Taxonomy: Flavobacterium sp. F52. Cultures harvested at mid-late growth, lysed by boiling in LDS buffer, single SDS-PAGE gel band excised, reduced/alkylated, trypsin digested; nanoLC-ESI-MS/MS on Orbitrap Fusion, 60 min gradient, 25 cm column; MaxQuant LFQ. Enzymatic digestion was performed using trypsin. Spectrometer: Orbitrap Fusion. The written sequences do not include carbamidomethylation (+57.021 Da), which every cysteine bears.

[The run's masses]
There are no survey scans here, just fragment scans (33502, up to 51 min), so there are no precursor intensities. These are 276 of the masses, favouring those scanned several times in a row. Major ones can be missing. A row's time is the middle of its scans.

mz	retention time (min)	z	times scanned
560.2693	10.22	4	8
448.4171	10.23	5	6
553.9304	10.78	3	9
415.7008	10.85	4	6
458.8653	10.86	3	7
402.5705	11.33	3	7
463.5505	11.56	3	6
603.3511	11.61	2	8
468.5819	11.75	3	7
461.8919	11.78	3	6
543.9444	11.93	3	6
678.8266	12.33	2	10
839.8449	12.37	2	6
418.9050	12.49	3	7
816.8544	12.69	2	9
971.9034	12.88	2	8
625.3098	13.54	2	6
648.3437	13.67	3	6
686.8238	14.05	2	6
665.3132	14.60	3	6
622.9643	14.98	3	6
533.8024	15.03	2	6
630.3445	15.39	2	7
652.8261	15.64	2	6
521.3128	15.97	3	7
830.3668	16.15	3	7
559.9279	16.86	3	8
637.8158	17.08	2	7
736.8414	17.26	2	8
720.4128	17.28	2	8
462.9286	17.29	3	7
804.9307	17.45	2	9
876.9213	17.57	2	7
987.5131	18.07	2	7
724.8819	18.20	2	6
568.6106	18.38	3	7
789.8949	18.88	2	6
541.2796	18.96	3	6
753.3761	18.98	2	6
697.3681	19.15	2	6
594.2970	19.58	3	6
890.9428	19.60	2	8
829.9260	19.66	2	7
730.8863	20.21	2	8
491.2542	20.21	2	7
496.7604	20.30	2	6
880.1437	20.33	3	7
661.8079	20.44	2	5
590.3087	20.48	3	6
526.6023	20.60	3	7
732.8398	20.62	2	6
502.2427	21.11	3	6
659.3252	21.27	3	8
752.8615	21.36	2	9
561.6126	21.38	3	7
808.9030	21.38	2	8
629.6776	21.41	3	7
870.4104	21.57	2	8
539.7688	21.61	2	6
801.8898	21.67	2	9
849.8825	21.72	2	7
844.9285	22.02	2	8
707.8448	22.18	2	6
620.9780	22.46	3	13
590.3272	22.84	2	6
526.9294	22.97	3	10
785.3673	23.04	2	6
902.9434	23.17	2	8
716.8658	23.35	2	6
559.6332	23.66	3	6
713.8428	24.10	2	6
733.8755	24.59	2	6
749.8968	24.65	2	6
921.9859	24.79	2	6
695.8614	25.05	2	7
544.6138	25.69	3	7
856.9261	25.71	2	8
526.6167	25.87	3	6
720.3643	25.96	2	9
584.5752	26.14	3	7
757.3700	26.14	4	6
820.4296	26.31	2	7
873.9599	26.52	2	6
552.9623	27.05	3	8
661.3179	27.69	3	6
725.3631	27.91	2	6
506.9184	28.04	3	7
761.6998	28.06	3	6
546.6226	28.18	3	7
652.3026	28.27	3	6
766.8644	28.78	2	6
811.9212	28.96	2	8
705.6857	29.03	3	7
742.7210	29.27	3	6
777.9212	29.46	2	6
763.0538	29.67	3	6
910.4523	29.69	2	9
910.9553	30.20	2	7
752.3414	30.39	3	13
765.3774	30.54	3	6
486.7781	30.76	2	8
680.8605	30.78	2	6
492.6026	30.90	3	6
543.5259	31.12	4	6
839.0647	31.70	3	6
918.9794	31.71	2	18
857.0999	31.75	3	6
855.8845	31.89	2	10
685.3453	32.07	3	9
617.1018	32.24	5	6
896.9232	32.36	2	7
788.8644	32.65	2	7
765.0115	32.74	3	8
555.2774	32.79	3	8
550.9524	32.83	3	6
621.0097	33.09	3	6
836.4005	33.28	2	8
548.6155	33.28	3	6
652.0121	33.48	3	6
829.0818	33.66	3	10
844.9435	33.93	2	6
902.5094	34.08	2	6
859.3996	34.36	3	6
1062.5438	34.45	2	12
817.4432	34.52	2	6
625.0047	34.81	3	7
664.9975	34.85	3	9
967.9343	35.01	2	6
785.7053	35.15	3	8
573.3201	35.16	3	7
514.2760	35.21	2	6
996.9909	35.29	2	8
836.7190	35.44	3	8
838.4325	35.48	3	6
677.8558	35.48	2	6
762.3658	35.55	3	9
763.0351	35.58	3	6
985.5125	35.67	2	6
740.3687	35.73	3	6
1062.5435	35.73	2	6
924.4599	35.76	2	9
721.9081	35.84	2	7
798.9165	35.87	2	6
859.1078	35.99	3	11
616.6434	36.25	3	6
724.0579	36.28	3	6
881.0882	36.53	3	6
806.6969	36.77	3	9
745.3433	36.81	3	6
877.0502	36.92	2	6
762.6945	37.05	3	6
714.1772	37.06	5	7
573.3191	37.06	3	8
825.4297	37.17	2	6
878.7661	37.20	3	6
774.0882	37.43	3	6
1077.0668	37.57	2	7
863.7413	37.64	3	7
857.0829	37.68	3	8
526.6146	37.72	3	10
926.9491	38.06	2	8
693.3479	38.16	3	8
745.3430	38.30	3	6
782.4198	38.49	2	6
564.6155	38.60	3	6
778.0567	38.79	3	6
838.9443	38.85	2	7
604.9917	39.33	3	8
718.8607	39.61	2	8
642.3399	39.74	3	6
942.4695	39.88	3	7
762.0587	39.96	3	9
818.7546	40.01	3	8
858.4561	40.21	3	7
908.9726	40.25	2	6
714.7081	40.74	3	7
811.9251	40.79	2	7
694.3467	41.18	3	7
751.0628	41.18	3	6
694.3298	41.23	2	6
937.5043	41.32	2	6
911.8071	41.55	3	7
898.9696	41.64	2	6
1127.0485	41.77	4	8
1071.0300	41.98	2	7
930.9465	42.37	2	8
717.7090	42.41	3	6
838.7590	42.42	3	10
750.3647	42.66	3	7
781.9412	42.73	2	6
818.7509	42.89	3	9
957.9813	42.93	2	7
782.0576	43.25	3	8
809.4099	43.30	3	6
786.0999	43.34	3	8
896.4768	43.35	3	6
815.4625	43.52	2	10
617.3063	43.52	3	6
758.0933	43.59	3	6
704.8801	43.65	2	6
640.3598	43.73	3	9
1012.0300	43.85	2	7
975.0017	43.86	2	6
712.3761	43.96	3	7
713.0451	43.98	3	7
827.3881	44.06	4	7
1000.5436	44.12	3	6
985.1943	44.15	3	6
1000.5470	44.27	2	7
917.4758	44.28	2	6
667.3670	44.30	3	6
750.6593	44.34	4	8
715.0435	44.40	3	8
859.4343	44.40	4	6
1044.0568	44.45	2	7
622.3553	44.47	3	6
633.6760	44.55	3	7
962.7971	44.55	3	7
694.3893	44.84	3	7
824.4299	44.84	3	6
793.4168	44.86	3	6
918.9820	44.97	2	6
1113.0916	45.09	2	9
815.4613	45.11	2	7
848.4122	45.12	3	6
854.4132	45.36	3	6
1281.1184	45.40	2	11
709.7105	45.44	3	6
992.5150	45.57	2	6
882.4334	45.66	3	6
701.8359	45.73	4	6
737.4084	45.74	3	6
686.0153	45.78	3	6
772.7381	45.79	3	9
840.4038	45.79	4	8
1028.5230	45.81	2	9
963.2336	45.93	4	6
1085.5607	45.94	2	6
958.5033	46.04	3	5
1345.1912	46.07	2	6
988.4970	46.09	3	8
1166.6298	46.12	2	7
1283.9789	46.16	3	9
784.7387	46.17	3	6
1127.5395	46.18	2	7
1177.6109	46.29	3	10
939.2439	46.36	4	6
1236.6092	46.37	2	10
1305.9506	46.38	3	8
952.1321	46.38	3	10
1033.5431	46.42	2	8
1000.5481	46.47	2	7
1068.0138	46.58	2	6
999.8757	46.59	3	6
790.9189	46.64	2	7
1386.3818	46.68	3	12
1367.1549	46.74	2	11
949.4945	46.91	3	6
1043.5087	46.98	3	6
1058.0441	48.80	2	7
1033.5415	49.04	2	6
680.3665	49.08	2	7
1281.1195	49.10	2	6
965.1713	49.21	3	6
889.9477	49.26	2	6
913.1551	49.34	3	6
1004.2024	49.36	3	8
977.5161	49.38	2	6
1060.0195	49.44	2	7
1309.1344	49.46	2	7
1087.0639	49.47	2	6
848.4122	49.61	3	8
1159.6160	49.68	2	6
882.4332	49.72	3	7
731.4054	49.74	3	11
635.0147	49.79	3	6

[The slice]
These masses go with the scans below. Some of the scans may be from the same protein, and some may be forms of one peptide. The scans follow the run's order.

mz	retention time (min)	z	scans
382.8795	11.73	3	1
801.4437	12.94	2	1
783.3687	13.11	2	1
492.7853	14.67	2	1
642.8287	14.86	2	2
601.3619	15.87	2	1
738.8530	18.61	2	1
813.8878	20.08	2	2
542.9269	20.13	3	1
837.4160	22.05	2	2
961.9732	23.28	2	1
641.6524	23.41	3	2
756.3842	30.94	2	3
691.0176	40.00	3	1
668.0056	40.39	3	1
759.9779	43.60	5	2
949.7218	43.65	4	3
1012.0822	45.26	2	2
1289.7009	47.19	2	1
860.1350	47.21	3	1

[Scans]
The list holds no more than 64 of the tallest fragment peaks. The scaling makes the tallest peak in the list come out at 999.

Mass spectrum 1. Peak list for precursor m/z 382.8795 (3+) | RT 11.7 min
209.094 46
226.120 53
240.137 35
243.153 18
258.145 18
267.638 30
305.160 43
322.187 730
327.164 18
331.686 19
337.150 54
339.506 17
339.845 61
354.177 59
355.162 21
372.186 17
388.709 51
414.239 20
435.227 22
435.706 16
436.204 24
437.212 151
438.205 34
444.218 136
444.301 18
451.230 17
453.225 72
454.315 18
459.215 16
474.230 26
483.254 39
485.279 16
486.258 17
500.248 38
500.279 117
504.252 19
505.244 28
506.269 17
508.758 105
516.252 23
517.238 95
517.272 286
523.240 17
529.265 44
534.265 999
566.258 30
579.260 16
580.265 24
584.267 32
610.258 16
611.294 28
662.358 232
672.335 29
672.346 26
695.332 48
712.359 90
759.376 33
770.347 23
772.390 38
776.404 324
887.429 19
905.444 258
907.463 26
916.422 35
Marked peaks: 258.15 int. KE | 267.64 y4++ | 305.16 y2-NH3 | 322.19 y2 | 331.69 y5++ | 354.18 int. KEN-H2O | 372.19 int. KEN | 388.71 y6++ | 437.21 y3 | 444.22 y7-H2O++ | 453.23 y7++ | 485.28 b4 | 500.28 int. KENK | 508.76 y8-NH3++ | 516.25 y4-H2O | 517.24 y4-NH3 | 517.27 y8++ | 534.27 y4 | 662.36 y5 | 759.38 y6-NH3 | 776.40 y6 | 887.43 y7-H2O | 905.44 y7
Best match: IKENKPDFR
Estimated confidence: high, 99%

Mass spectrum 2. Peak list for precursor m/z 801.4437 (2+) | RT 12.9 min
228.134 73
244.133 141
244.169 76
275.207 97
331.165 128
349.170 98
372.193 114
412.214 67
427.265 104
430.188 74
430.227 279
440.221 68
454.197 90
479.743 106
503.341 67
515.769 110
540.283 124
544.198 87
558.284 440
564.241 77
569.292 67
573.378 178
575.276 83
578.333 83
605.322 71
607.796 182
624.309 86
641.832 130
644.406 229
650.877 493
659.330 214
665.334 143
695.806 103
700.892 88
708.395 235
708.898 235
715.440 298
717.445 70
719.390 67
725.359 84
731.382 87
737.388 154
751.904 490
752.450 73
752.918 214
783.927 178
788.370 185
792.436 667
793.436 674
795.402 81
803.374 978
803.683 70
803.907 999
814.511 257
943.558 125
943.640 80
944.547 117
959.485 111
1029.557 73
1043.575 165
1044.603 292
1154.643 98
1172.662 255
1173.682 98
Marked peaks: 228.13 int. NI | 275.21 y2 | 412.21 b4-H2O | 427.27 int. ANIK | 430.23 b4 | 479.74 b9++ | 540.28 b5-H2O | 558.28 b5 | 573.38 y5 | 607.80 b12++ | 644.41 y6 | 650.88 y12++ | 659.33 b6 | 708.40 y13++ | 708.90 y13++ isotope | 715.44 y7 | 719.39 b14-H2O++ | 751.90 y14++ | 788.37 b7 | 792.44 precursor-H2O++ | 814.51 y8 | 943.56 y9 | 1044.60 y10 | 1154.64 y11-H2O | 1172.66 y11
Best match: VSDKQTEVAAANIKK
Estimated confidence: high, 99%

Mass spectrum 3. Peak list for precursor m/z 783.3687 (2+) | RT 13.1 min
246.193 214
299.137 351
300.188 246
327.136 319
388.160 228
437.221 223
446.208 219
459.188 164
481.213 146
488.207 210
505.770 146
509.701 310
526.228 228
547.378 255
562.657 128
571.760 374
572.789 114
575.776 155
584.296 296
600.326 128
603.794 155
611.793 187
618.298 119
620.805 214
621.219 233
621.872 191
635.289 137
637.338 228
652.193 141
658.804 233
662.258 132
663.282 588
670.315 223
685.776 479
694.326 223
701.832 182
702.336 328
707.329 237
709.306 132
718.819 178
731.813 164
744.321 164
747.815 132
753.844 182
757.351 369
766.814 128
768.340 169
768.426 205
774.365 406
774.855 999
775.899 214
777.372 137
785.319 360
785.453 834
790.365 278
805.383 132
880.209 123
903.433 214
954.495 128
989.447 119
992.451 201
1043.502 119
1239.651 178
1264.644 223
Marked peaks: 299.14 a2 | 327.14 b2 | 526.23 b4 | 575.78 y10-H2O++ | 611.79 y11-NH3++ | 635.29 a5 | 663.28 b5 | 701.83 y12++ | 774.37 precursor-H2O++ | 774.86 precursor-NH3++ | 790.37 y7 | 903.43 y8
Best match: YYAQHLNENQTGK
Estimated confidence: fairly high, 90%

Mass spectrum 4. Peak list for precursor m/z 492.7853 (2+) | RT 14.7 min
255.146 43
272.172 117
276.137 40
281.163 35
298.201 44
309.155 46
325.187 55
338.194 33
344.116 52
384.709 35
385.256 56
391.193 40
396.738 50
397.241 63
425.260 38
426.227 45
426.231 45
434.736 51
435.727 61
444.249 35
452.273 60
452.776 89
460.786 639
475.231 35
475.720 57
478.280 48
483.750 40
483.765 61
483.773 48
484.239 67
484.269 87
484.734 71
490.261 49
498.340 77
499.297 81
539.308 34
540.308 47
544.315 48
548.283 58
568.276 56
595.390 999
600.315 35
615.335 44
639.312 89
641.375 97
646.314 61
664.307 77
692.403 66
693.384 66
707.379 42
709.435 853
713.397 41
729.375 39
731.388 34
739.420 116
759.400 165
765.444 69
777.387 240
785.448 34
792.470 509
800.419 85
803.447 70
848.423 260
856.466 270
Marked peaks: 255.15 y2-NH3 | 272.17 y2 | 276.14 b2 | 298.20 y5++ | 325.19 int. NPI | 385.26 y3 | 460.79 precursor-CH4SO++ | 484.27 precursor-NH3++ | 498.34 y4 | 595.39 y5 | 600.32 b5 | 692.40 y6-NH3 | 709.44 y6 | 713.40 b6 | 792.47 y7-CH4SO | 856.47 y7
Best match: KM[+15.9949]NPIIPR
Estimated confidence: high, 99%

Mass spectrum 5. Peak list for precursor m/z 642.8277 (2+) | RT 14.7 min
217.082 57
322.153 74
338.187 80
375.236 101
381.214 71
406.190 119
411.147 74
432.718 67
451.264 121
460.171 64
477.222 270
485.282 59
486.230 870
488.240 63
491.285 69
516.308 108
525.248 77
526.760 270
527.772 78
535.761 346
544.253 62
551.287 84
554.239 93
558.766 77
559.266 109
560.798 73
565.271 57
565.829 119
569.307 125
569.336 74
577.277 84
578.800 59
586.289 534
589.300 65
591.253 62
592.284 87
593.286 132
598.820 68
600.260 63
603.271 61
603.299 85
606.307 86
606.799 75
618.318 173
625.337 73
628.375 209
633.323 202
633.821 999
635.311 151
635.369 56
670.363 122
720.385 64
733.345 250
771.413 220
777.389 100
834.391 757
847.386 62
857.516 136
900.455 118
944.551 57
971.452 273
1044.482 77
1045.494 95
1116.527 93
Marked peaks: 217.08 int. TD | 375.24 y3 | 451.26 b4 | 477.22 y8-H2O++ | 486.23 y8++ | 526.76 y9-H2O++ | 535.76 y9++ | 577.28 y10-H2O++ | 586.29 y10++ | 618.32 y5 | 633.82 precursor-H2O++ | 733.35 y6 | 834.39 y7 | 971.45 y8
Best match: ITVHTDNESIR
Estimated confidence: high, 99%

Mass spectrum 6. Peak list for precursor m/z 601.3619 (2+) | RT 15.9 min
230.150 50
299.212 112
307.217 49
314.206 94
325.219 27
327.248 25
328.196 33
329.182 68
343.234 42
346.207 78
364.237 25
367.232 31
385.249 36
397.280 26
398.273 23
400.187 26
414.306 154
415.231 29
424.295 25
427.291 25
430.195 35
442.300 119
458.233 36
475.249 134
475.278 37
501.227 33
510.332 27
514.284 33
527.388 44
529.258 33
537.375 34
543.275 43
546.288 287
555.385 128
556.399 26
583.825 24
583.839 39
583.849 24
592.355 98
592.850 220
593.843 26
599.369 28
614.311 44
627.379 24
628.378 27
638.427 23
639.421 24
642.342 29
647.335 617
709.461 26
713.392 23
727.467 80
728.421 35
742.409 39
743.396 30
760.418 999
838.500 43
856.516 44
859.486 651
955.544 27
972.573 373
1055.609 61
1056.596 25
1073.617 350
Marked peaks: 230.15 b2 | 314.21 int. TIV | 325.22 b3-H2O | 328.20 y3-H2O | 329.18 y3-NH3 | 343.23 b3 | 346.21 y3 | 364.24 b7++ | 414.31 a4 | 424.30 b4-H2O | 427.29 int. TIVL | 430.20 int. TAEQ | 442.30 b4 | 475.25 y4 | 527.39 a5 | 529.26 y5-NH3 | 537.38 b5-H2O | 546.29 y5 | 555.39 b5 | 592.36 precursor-H2O++ | 592.85 precursor-NH3++ | 638.43 b6-H2O | 647.34 y6 | 709.46 b7-H2O | 727.47 b7 | 742.41 y7-H2O | 743.40 y7-NH3 | 760.42 y7 | 838.50 b8-H2O | 856.52 b8 | 859.49 y8 | 955.54 y9-NH3 | 972.57 y9 | 1055.61 b10 | 1056.60 y10-NH3 | 1073.62 y10
Best match: KTIVLTAEQAK
Estimated confidence: high, 99%

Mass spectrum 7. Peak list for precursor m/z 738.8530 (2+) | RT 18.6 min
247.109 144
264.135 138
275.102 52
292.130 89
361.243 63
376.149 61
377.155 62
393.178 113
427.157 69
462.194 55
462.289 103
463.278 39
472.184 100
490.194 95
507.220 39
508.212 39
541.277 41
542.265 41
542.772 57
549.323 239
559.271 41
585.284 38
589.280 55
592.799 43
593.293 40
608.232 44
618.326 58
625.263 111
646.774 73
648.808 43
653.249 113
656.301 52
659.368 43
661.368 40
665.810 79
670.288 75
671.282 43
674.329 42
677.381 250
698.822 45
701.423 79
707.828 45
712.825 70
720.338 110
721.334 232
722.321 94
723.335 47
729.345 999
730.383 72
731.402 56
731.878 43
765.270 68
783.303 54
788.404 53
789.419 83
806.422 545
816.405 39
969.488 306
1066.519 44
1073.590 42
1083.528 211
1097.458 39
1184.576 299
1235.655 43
Marked peaks: 264.14 a2 | 275.10 b2-NH3 | 292.13 b2 | 361.24 y3 | 376.15 b3-NH3 | 393.18 b3 | 462.29 y4 | 490.19 b4-NH3 | 507.22 b4 | 542.27 y9++ | 542.77 y9++ isotope | 549.32 y5 | 592.80 y10++ | 653.25 b5-NH3 | 659.37 y6-H2O | 665.81 y11-NH3++ | 670.29 b5 | 674.33 y11++ | 677.38 y6 | 729.35 precursor-H2O++ | 788.40 y7-H2O | 806.42 y7 | 969.49 y8 | 1066.52 y9-NH3 | 1083.53 y9 | 1097.46 b9-H2O | 1184.58 y10
Best match: QYTNYEQSTLTK at M+1
Estimated confidence: fairly high, 90%

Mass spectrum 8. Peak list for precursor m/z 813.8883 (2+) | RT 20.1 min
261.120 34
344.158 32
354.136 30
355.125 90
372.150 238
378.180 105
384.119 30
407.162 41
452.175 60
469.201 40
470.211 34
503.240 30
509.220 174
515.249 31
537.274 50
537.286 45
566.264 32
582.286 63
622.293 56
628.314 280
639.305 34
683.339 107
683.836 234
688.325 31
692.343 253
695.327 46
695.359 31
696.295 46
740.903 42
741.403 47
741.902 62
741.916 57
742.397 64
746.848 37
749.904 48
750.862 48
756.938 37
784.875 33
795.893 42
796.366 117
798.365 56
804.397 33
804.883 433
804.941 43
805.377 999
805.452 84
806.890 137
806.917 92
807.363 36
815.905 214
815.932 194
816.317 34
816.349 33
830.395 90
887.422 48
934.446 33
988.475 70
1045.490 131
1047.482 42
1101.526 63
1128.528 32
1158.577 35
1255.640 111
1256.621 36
Marked peaks: 344.16 a3 | 354.14 b3-H2O | 355.13 b3-NH3 | 372.15 b3 | 378.18 y3 | 452.18 b4-NH3 | 469.20 b4 | 503.24 b10++ | 509.22 y4 | 582.29 b5 | 622.29 y5 | 628.31 y12++ | 639.31 b6 | 683.34 y13-H2O++ | 683.84 y13-NH3++ | 692.34 y13++ | 804.88 precursor-H2O++ | 805.38 precursor-NH3++ | 830.40 y7 | 887.42 y8 | 934.45 b9 | 988.48 y9 | 1045.49 y10 | 1101.53 b11-NH3 | 1158.58 y11 | 1255.64 y12
Best match: QDQPLGTGHAIMCAK
Estimated confidence: high, 99%

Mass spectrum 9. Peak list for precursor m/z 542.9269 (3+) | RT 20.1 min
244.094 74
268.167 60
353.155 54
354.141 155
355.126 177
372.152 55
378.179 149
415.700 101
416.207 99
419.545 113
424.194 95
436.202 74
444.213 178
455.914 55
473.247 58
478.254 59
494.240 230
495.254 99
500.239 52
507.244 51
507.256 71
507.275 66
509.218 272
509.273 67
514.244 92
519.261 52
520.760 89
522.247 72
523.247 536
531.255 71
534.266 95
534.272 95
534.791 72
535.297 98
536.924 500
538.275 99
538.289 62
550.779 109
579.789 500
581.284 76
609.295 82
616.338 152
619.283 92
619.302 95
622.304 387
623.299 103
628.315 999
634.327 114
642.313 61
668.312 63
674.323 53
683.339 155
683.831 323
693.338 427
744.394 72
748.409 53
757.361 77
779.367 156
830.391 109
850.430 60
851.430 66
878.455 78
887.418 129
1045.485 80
The same neutral mass as scan 8, in a different charge state and at about the same time. The peaks in common include that scan's b3, y3, y4, y5, y7, y8, y10 and y12++.
Marked peaks: 244.09 b2 | 268.17 int. PLG | 353.16 int. GTGH | 354.14 b3-H2O | 355.13 b3-NH3 | 372.15 b3 | 378.18 y3 | 415.70 y7++ | 444.21 y8++ | 500.24 y14+++ | 509.22 y4 | 514.24 y10-H2O++ | 523.25 y10++ | 536.92 precursor-H2O+++ | 550.78 b11-H2O++ | 579.79 y11++ | 622.30 y5 | 628.32 y12++ | 683.34 y13-H2O++ | 683.83 y13-NH3++ | 693.34 y6 | 779.37 b8-H2O | 830.39 y7 | 887.42 y8 | 1045.49 y10
Best match: QDQPLGTGHAIMCAK
Estimated confidence: high, 99%

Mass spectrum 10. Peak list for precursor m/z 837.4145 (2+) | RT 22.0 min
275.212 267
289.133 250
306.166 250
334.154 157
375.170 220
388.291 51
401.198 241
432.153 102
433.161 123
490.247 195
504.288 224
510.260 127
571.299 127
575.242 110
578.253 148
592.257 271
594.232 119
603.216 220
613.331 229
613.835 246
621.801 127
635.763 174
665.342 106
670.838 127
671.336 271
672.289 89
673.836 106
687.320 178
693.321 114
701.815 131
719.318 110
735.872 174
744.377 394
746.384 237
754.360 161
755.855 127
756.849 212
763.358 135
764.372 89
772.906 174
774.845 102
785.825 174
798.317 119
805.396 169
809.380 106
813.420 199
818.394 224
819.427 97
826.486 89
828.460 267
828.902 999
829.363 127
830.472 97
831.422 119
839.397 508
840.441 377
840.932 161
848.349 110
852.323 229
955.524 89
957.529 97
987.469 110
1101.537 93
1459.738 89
Marked peaks: 275.21 y2 | 334.15 b2 | 388.29 y3 | 603.22 b5-NH3 | 613.33 y11++ | 613.84 y11++ isotope | 670.84 y12++ | 719.32 b6 | 735.87 y13-NH3++ | 744.38 y13++ | 755.86 b13-NH3++ | 764.37 b13++ | 826.49 y7 | 828.90 precursor-NH3++ | 848.35 b7 | 955.52 y8
Best match: WFDGNVETHEALKK
Estimated confidence: high, 99%

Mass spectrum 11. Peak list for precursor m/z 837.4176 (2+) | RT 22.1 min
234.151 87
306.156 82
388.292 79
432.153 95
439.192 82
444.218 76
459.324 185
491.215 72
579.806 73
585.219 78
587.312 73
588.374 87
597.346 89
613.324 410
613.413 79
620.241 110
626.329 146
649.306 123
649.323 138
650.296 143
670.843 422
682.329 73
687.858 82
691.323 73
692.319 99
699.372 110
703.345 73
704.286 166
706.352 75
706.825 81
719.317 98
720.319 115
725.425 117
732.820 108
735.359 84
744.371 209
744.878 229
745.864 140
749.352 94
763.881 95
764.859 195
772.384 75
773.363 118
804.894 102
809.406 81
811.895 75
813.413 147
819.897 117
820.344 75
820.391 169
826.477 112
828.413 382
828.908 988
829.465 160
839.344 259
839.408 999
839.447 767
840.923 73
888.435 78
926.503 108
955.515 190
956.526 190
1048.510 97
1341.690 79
Same precursor as scan 10 and at about the same time. Shared peaks include scan 10's b6, y3, y7, y8, y11++, y12++ and y13++.
Marked peaks: 306.16 a2 | 388.29 y3 | 439.19 int. THEA | 459.32 y4 | 588.37 y5 | 613.32 y11++ | 620.24 b5 | 670.84 y12++ | 691.32 b12-H2O++ | 719.32 b6 | 725.43 y6 | 735.36 y13-H2O++ | 744.37 y13++ | 744.88 y13++ isotope | 826.48 y7 | 828.41 precursor-H2O++ | 828.91 precursor-NH3++ | 955.52 y8 | 956.53 y8 isotope
Best match: WFDGNVETHEALKK
Estimated confidence: high, 99%

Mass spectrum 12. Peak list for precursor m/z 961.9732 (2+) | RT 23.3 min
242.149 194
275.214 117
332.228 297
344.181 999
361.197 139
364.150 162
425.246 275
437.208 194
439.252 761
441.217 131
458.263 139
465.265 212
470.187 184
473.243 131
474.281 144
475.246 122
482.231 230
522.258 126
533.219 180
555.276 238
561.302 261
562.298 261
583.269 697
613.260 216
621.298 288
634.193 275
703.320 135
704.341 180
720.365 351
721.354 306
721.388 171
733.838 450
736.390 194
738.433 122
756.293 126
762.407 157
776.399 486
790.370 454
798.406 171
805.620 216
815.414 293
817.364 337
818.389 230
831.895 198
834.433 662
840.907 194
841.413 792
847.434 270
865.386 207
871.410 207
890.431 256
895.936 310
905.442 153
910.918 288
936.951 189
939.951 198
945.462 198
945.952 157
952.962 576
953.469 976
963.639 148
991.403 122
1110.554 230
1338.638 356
Marked peaks: 332.23 y3 | 344.18 b3 | 439.25 b4-H2O | 561.30 y5 | 733.84 y13++ | 776.40 y7 | 815.41 b7 | 831.90 y15-H2O++ | 840.91 y15++ | 847.43 y8 | 905.44 y16++ | 945.46 b8-NH3 | 952.96 precursor-H2O++ | 953.47 precursor-NH3++ | 1338.64 y12
Best match: LETIQTEFNASQNDGKK
Estimated confidence: high, 99%

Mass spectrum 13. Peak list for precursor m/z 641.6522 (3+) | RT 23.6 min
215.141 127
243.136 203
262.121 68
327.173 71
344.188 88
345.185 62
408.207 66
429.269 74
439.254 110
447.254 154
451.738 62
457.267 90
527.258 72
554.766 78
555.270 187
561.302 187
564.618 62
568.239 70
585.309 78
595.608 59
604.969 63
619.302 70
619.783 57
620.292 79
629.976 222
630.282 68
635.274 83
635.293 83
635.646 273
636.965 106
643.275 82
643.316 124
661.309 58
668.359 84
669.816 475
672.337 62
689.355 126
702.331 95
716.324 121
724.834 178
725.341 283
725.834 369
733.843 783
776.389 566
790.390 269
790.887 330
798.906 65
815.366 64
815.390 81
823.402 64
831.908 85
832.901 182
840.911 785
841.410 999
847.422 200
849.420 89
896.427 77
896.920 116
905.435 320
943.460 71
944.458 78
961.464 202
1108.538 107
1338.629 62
Same neutral mass as scan 12, at another charge and at about the same time. Shared peaks include that scan's b3, y5, y7, y8, y12, y13++, y15++ and y16++.
Marked peaks: 215.14 a2 | 243.14 b2 | 344.19 b3 | 345.19 y6++ | 429.27 a4 | 439.25 b4-H2O | 447.25 y4 | 457.27 b4 | 527.26 y14+++ | 554.77 y10++ | 561.30 y5 | 619.30 y11++ | 635.65 precursor-H2O+++ | 661.31 y12-NH3++ | 668.36 b6-H2O | 669.82 y12++ | 672.34 y6-NH3 | 689.36 y6 | 724.83 y13-H2O++ | 725.34 y13-NH3++ | 733.84 y13++ | 776.39 y7 | 790.39 y14++ | 790.89 y14++ isotope | 831.91 y15-H2O++ | 840.91 y15++ | 841.41 y15++ isotope | 847.42 y8 | 896.43 y16-H2O++ | 896.92 y16-NH3++ | 905.44 y16++ | 943.46 y9-H2O | 944.46 b8-H2O | 961.46 y9 | 1108.54 y10 | 1338.63 y12
Best match: LETIQTEFNASQNDGKK
Estimated confidence: high, 99%

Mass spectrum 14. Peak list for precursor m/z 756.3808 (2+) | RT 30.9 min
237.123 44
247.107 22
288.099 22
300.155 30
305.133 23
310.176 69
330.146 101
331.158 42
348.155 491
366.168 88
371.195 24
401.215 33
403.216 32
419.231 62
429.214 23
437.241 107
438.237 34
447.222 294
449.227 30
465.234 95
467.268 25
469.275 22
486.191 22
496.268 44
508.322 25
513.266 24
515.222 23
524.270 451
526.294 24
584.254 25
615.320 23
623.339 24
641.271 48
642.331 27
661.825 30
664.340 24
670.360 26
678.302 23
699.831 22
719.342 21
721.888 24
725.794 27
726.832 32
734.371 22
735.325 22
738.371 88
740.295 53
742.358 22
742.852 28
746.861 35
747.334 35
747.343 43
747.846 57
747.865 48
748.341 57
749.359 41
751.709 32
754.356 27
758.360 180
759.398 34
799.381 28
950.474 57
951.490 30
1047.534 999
Marked peaks: 237.12 a2 | 247.11 b2-H2O | 310.18 y2 | 348.16 b3-H2O | 366.17 b3 | 437.24 a4 | 447.22 b4-H2O | 465.23 b4 | 524.27 y9++ | 615.32 y11-H2O++ | 623.34 int. PPVITD | 641.27 y5 | 747.87 precursor-NH3++ | 754.36 y6 | 950.47 y8 | 1047.53 y9
Best match: YTTVPPVITDDYK
Estimated confidence: high, 99%

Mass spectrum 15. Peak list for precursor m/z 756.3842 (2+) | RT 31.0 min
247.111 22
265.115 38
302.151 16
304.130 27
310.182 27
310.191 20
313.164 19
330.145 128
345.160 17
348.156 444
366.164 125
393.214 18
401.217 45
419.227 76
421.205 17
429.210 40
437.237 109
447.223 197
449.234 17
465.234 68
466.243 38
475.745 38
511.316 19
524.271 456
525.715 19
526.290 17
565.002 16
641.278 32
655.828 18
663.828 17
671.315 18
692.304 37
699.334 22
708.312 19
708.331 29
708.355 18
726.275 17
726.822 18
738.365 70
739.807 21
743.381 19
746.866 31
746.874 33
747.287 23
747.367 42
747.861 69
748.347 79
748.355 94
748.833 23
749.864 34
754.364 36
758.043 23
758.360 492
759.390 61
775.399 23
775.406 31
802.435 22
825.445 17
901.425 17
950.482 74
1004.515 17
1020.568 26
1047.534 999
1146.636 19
Same precursor as scan 14 and at about the same time. The peaks in common include scan 14's b3, b4, y5, y6, y8, y9 and y9++.
Marked peaks: 265.12 b2 | 348.16 b3-H2O | 366.16 b3 | 437.24 a4 | 447.22 b4-H2O | 465.23 b4 | 475.75 y8++ | 524.27 y9++ | 526.29 int. PVITD | 641.28 y5 | 754.36 y6 | 950.48 y8 | 1047.53 y9
Best match: YTTVPPVITDDYK
Estimated confidence: high, 99%

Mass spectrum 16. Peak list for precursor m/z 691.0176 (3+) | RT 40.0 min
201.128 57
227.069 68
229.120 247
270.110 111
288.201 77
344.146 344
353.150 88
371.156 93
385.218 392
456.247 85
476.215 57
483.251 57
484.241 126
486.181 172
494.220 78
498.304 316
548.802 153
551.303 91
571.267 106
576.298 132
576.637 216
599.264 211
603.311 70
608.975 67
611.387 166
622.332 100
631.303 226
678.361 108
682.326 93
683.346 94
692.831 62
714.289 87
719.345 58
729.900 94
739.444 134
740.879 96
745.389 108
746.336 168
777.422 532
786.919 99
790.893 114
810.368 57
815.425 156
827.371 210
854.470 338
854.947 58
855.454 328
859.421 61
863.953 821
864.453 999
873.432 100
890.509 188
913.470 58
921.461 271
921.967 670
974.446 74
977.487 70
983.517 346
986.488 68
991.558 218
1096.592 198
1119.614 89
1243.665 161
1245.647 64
Marked peaks: none
Best match: not identified
Part of the spectrum fits: VEDPGDTLFLEDQLIHTK (3+), giving 229.12 b2 | 344.15 b3 | 385.22 y3 | 498.30 y4 | 611.39 y5 | 714.29 b7 | 739.44 y6 | 854.47 y7 | 974.45 b9 | 983.52 y8 | 1243.67 y10

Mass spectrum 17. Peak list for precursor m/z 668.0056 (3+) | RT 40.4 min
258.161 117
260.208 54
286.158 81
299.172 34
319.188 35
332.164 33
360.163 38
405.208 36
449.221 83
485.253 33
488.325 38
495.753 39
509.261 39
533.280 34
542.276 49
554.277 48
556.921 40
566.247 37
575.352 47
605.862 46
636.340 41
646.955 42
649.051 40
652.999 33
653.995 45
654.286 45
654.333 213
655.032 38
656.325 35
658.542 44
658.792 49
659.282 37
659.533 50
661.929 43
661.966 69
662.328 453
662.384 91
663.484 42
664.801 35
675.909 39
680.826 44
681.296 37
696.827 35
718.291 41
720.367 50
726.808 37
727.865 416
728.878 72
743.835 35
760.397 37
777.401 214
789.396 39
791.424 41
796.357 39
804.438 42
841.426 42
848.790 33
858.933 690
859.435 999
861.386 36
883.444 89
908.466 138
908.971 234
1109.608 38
Marked peaks: 258.16 a2 | 286.16 b2 | 449.22 b3 | 654.33 y10++ | 662.33 precursor-NH3+++ | 727.87 y11++ | 777.40 y12++ | 858.93 y13++ | 859.44 y13++ isotope | 908.47 y14++ | 908.97 y14++ isotope
Best match: WVYVFPEKDQWTYIK
Estimated confidence: fairly high, 90%

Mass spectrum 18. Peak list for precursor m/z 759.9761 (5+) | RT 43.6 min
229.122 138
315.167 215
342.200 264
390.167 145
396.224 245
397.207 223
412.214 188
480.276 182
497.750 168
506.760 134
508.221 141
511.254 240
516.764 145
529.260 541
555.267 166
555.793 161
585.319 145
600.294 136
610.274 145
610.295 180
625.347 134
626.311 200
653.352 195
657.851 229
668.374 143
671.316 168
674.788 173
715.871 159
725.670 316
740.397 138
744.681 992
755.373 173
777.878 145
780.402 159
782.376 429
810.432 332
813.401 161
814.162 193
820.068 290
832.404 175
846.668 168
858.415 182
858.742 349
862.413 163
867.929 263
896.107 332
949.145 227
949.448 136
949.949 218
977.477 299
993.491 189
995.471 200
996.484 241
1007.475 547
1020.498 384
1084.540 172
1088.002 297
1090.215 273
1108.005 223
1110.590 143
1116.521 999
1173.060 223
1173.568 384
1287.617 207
Marked peaks: 315.17 int. SIN | 342.20 int. LDL | 396.22 int. NPLA | 397.21 b4-H2O | 511.25 b5-H2O | 529.26 b5 | 555.27 y13+++ | 626.31 b6 | 671.32 y16+++ | 725.67 y17+++ | 744.68 y18+++ | 755.37 y12-NH3++ | 782.38 y19+++ | 810.43 b8 | 820.07 y20+++ | 832.40 y13++ | 858.42 y21+++ | 858.74 y21+++ isotope | 867.93 y14++ | 896.11 y22+++ | 949.45 y15++ | 949.95 y15++ isotope | 993.49 b11-H2O | 1088.00 y17++ | 1108.01 y18-NH3++ | 1110.59 b12 | 1116.52 y18++ | 1173.06 y19++ | 1173.57 y19++ isotope
Best match: DVSINPLAGSGVLDLIGYNYAHQTFEHHLENFPK
Estimated confidence: fairly high, 90%

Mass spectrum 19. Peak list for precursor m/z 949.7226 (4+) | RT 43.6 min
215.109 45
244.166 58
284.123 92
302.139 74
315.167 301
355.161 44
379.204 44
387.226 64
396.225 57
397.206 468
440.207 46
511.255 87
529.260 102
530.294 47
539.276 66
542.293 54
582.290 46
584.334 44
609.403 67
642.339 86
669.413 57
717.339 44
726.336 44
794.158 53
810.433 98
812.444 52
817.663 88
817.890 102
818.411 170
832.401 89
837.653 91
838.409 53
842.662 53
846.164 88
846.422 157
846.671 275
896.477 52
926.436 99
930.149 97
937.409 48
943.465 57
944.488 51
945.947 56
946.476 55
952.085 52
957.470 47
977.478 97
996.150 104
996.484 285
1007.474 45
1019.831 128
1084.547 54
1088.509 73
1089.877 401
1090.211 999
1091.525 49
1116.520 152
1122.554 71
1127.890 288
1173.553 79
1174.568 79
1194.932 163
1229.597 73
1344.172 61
The same neutral mass as scan 18, at another charge and at about the same time. The peaks in common include that scan's b5, b8, y13++ and y18++.
Marked peaks: 244.17 y2 | 284.12 b3-H2O | 315.17 int. SIN | 396.23 int. NPLA | 397.21 b4-H2O | 529.26 b5 | 810.43 b8 | 832.40 y13++ | 996.15 y26+++ | 996.48 y26+++ isotope | 1019.83 y27+++ | 1089.88 y29+++ | 1090.21 y29+++ isotope | 1116.52 y18++ | 1127.89 y30+++ | 1229.60 y20++
Best match: DVSINPLAGSGVLDLIGYNYAHQTFEHHLENFPK
Estimated confidence: fairly high, 90%

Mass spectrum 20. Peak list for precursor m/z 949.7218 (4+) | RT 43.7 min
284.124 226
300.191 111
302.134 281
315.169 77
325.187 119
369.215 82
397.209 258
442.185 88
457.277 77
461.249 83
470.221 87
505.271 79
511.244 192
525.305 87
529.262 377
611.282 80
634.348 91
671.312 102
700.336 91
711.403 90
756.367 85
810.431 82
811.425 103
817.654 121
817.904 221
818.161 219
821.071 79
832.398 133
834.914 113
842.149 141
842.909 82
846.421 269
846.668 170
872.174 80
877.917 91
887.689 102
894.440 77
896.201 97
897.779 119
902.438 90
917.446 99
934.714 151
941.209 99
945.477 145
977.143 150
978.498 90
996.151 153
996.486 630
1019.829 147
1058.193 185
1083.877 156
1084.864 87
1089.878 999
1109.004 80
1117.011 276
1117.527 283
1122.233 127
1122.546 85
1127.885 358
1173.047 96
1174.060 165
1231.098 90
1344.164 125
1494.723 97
Same precursor as scan 19 and at about the same time. Recurring here: that scan's b5, b8, y13++, y26+++, y27+++, y29+++ and y30+++.
Marked peaks: 284.12 b3-H2O | 300.19 int. VSI | 302.13 b3 | 325.19 int. INP | 397.21 b4-H2O | 505.27 y4 | 511.24 b5-H2O | 529.26 b5 | 671.31 y16+++ | 810.43 b8 | 832.40 y13++ | 896.20 y32++++ | 945.48 precursor-NH3++++ | 977.14 y25+++ | 996.15 y26+++ | 1019.83 y27+++ | 1089.88 y29+++ | 1127.89 y30+++ | 1173.05 y19++
Best match: DVSINPLAGSGVLDLIGYNYAHQTFEHHLENFPK
Estimated confidence: fairly high, 90%

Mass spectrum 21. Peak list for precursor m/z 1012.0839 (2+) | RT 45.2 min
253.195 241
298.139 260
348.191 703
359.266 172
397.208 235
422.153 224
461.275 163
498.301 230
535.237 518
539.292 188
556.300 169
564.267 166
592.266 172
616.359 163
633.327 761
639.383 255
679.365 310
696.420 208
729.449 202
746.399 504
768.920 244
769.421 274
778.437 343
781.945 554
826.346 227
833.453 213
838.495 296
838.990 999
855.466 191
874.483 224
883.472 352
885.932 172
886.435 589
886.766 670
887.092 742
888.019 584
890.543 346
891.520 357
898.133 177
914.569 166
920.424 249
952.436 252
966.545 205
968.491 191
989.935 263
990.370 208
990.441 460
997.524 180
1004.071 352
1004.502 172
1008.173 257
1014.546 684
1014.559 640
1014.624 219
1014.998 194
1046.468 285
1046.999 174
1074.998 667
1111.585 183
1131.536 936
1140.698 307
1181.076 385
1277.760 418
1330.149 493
Marked peaks: 348.19 b3 | 359.27 y3 | 461.28 b4 | 616.36 y5 | 633.33 b6 | 639.38 y12++ | 729.45 y6 | 746.40 b7 | 768.92 b15++ | 769.42 b15++ isotope | 781.95 y15++ | 838.50 y16++ | 855.47 a8 | 883.47 b8 | 888.02 y17++ | 997.52 b10 | 1140.70 y11 | 1277.76 y12
Best match: TFVIGDIHGGLLALEQVLK
Estimated confidence: high, 99%

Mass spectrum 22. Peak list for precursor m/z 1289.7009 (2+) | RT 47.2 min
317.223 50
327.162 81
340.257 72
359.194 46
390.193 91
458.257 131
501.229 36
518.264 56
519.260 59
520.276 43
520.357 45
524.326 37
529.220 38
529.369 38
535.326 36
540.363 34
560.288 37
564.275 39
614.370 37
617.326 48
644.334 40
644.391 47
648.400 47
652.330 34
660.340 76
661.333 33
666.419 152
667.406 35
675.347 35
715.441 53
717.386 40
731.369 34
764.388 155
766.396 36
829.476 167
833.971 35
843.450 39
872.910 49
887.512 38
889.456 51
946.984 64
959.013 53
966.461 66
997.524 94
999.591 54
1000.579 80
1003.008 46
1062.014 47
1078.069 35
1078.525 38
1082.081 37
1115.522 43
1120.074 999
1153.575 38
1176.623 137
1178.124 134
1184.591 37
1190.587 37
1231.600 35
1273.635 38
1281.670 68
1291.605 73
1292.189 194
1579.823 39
Marked peaks: 340.26 b3 | 390.19 y3 | 501.23 y4-NH3 | 518.26 y4 | 520.36 b5-H2O | 617.33 y5 | 648.40 b6-H2O | 660.34 int. PTQYGI | 666.42 b6 | 731.37 y13-NH3++ | 764.39 y6 | 829.48 b7 | 966.46 y8 | 999.59 b9 | 1120.07 y20++ | 1176.62 y21++ | 1579.82 y14
Best match: LIIPTQYGITTNAIIAMFVQQDK
Estimated confidence: fairly high, 90%

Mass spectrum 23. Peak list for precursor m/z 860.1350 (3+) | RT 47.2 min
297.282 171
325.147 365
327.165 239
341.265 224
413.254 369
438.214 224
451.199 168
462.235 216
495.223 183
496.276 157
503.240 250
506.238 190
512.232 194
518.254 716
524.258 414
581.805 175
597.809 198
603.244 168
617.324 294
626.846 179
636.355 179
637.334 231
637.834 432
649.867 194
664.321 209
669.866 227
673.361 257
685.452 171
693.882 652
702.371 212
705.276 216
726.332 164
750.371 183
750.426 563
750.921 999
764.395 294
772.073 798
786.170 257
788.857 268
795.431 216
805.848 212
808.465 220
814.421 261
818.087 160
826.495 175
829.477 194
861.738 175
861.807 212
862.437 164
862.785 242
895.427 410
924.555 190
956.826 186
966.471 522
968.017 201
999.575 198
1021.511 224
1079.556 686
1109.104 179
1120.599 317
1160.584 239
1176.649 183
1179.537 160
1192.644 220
Same neutral mass as scan 22, in a different charge state and at about the same time. Shared peaks include that scan's b7, b9, y4, y5, y6 and y8.
Marked peaks: 518.25 y4 | 617.32 y5 | 764.40 y6 | 829.48 b7 | 895.43 y7 | 966.47 y8 | 999.58 b9 | 1079.56 y9 | 1192.64 y10
Best match: LIIPTQYGITTNAIIAMFVQQDK
Estimated confidence: fairly high, 90%

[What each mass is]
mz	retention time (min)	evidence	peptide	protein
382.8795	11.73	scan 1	IKENKPDFR	-
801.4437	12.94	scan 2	VSDKQTEVAAANIKK	Secretion protein HlyD family protein (A0A444W4P5)
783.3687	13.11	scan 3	YYAQHLNENQTGK	-
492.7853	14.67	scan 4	KM[+15.9949]NPIIPR	Secretion protein HlyD family protein (A0A444W4P5)
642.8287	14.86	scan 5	ITVHTDNESIR	-
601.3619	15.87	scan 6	KTIVLTAEQAK	-
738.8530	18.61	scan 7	QYTNYEQSTLTK at M+1	-
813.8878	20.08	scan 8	QDQPLGTGHAIMCAK	Glucose-1-phosphate thymidylyltransferase (A0ABY0LBR9)
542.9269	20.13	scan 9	QDQPLGTGHAIMCAK	Glucose-1-phosphate thymidylyltransferase (A0ABY0LBR9)
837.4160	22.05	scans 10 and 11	WFDGNVETHEALKK	-
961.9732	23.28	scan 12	LETIQTEFNASQNDGKK	-
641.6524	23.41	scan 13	LETIQTEFNASQNDGKK	-
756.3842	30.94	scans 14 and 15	YTTVPPVITDDYK	-
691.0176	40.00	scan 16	unknown	-
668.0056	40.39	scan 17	WVYVFPEKDQWTYIK	-
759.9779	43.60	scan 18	DVSINPLAGSGVLDLIGYNYAHQTFEHHLENFPK	-
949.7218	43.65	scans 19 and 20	DVSINPLAGSGVLDLIGYNYAHQTFEHHLENFPK	-
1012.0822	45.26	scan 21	TFVIGDIHGGLLALEQVLK	-
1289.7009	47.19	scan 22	LIIPTQYGITTNAIIAMFVQQDK	-
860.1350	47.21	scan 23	LIIPTQYGITTNAIIAMFVQQDK	-

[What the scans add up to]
- Scans 2 and 4: 2 peptides of Secretion protein HlyD family protein (NU08_0180, A0A444W4P5, Flavobacterium anhuiense). These scans cover residues 46-53 and 197-211 of its 359 residues.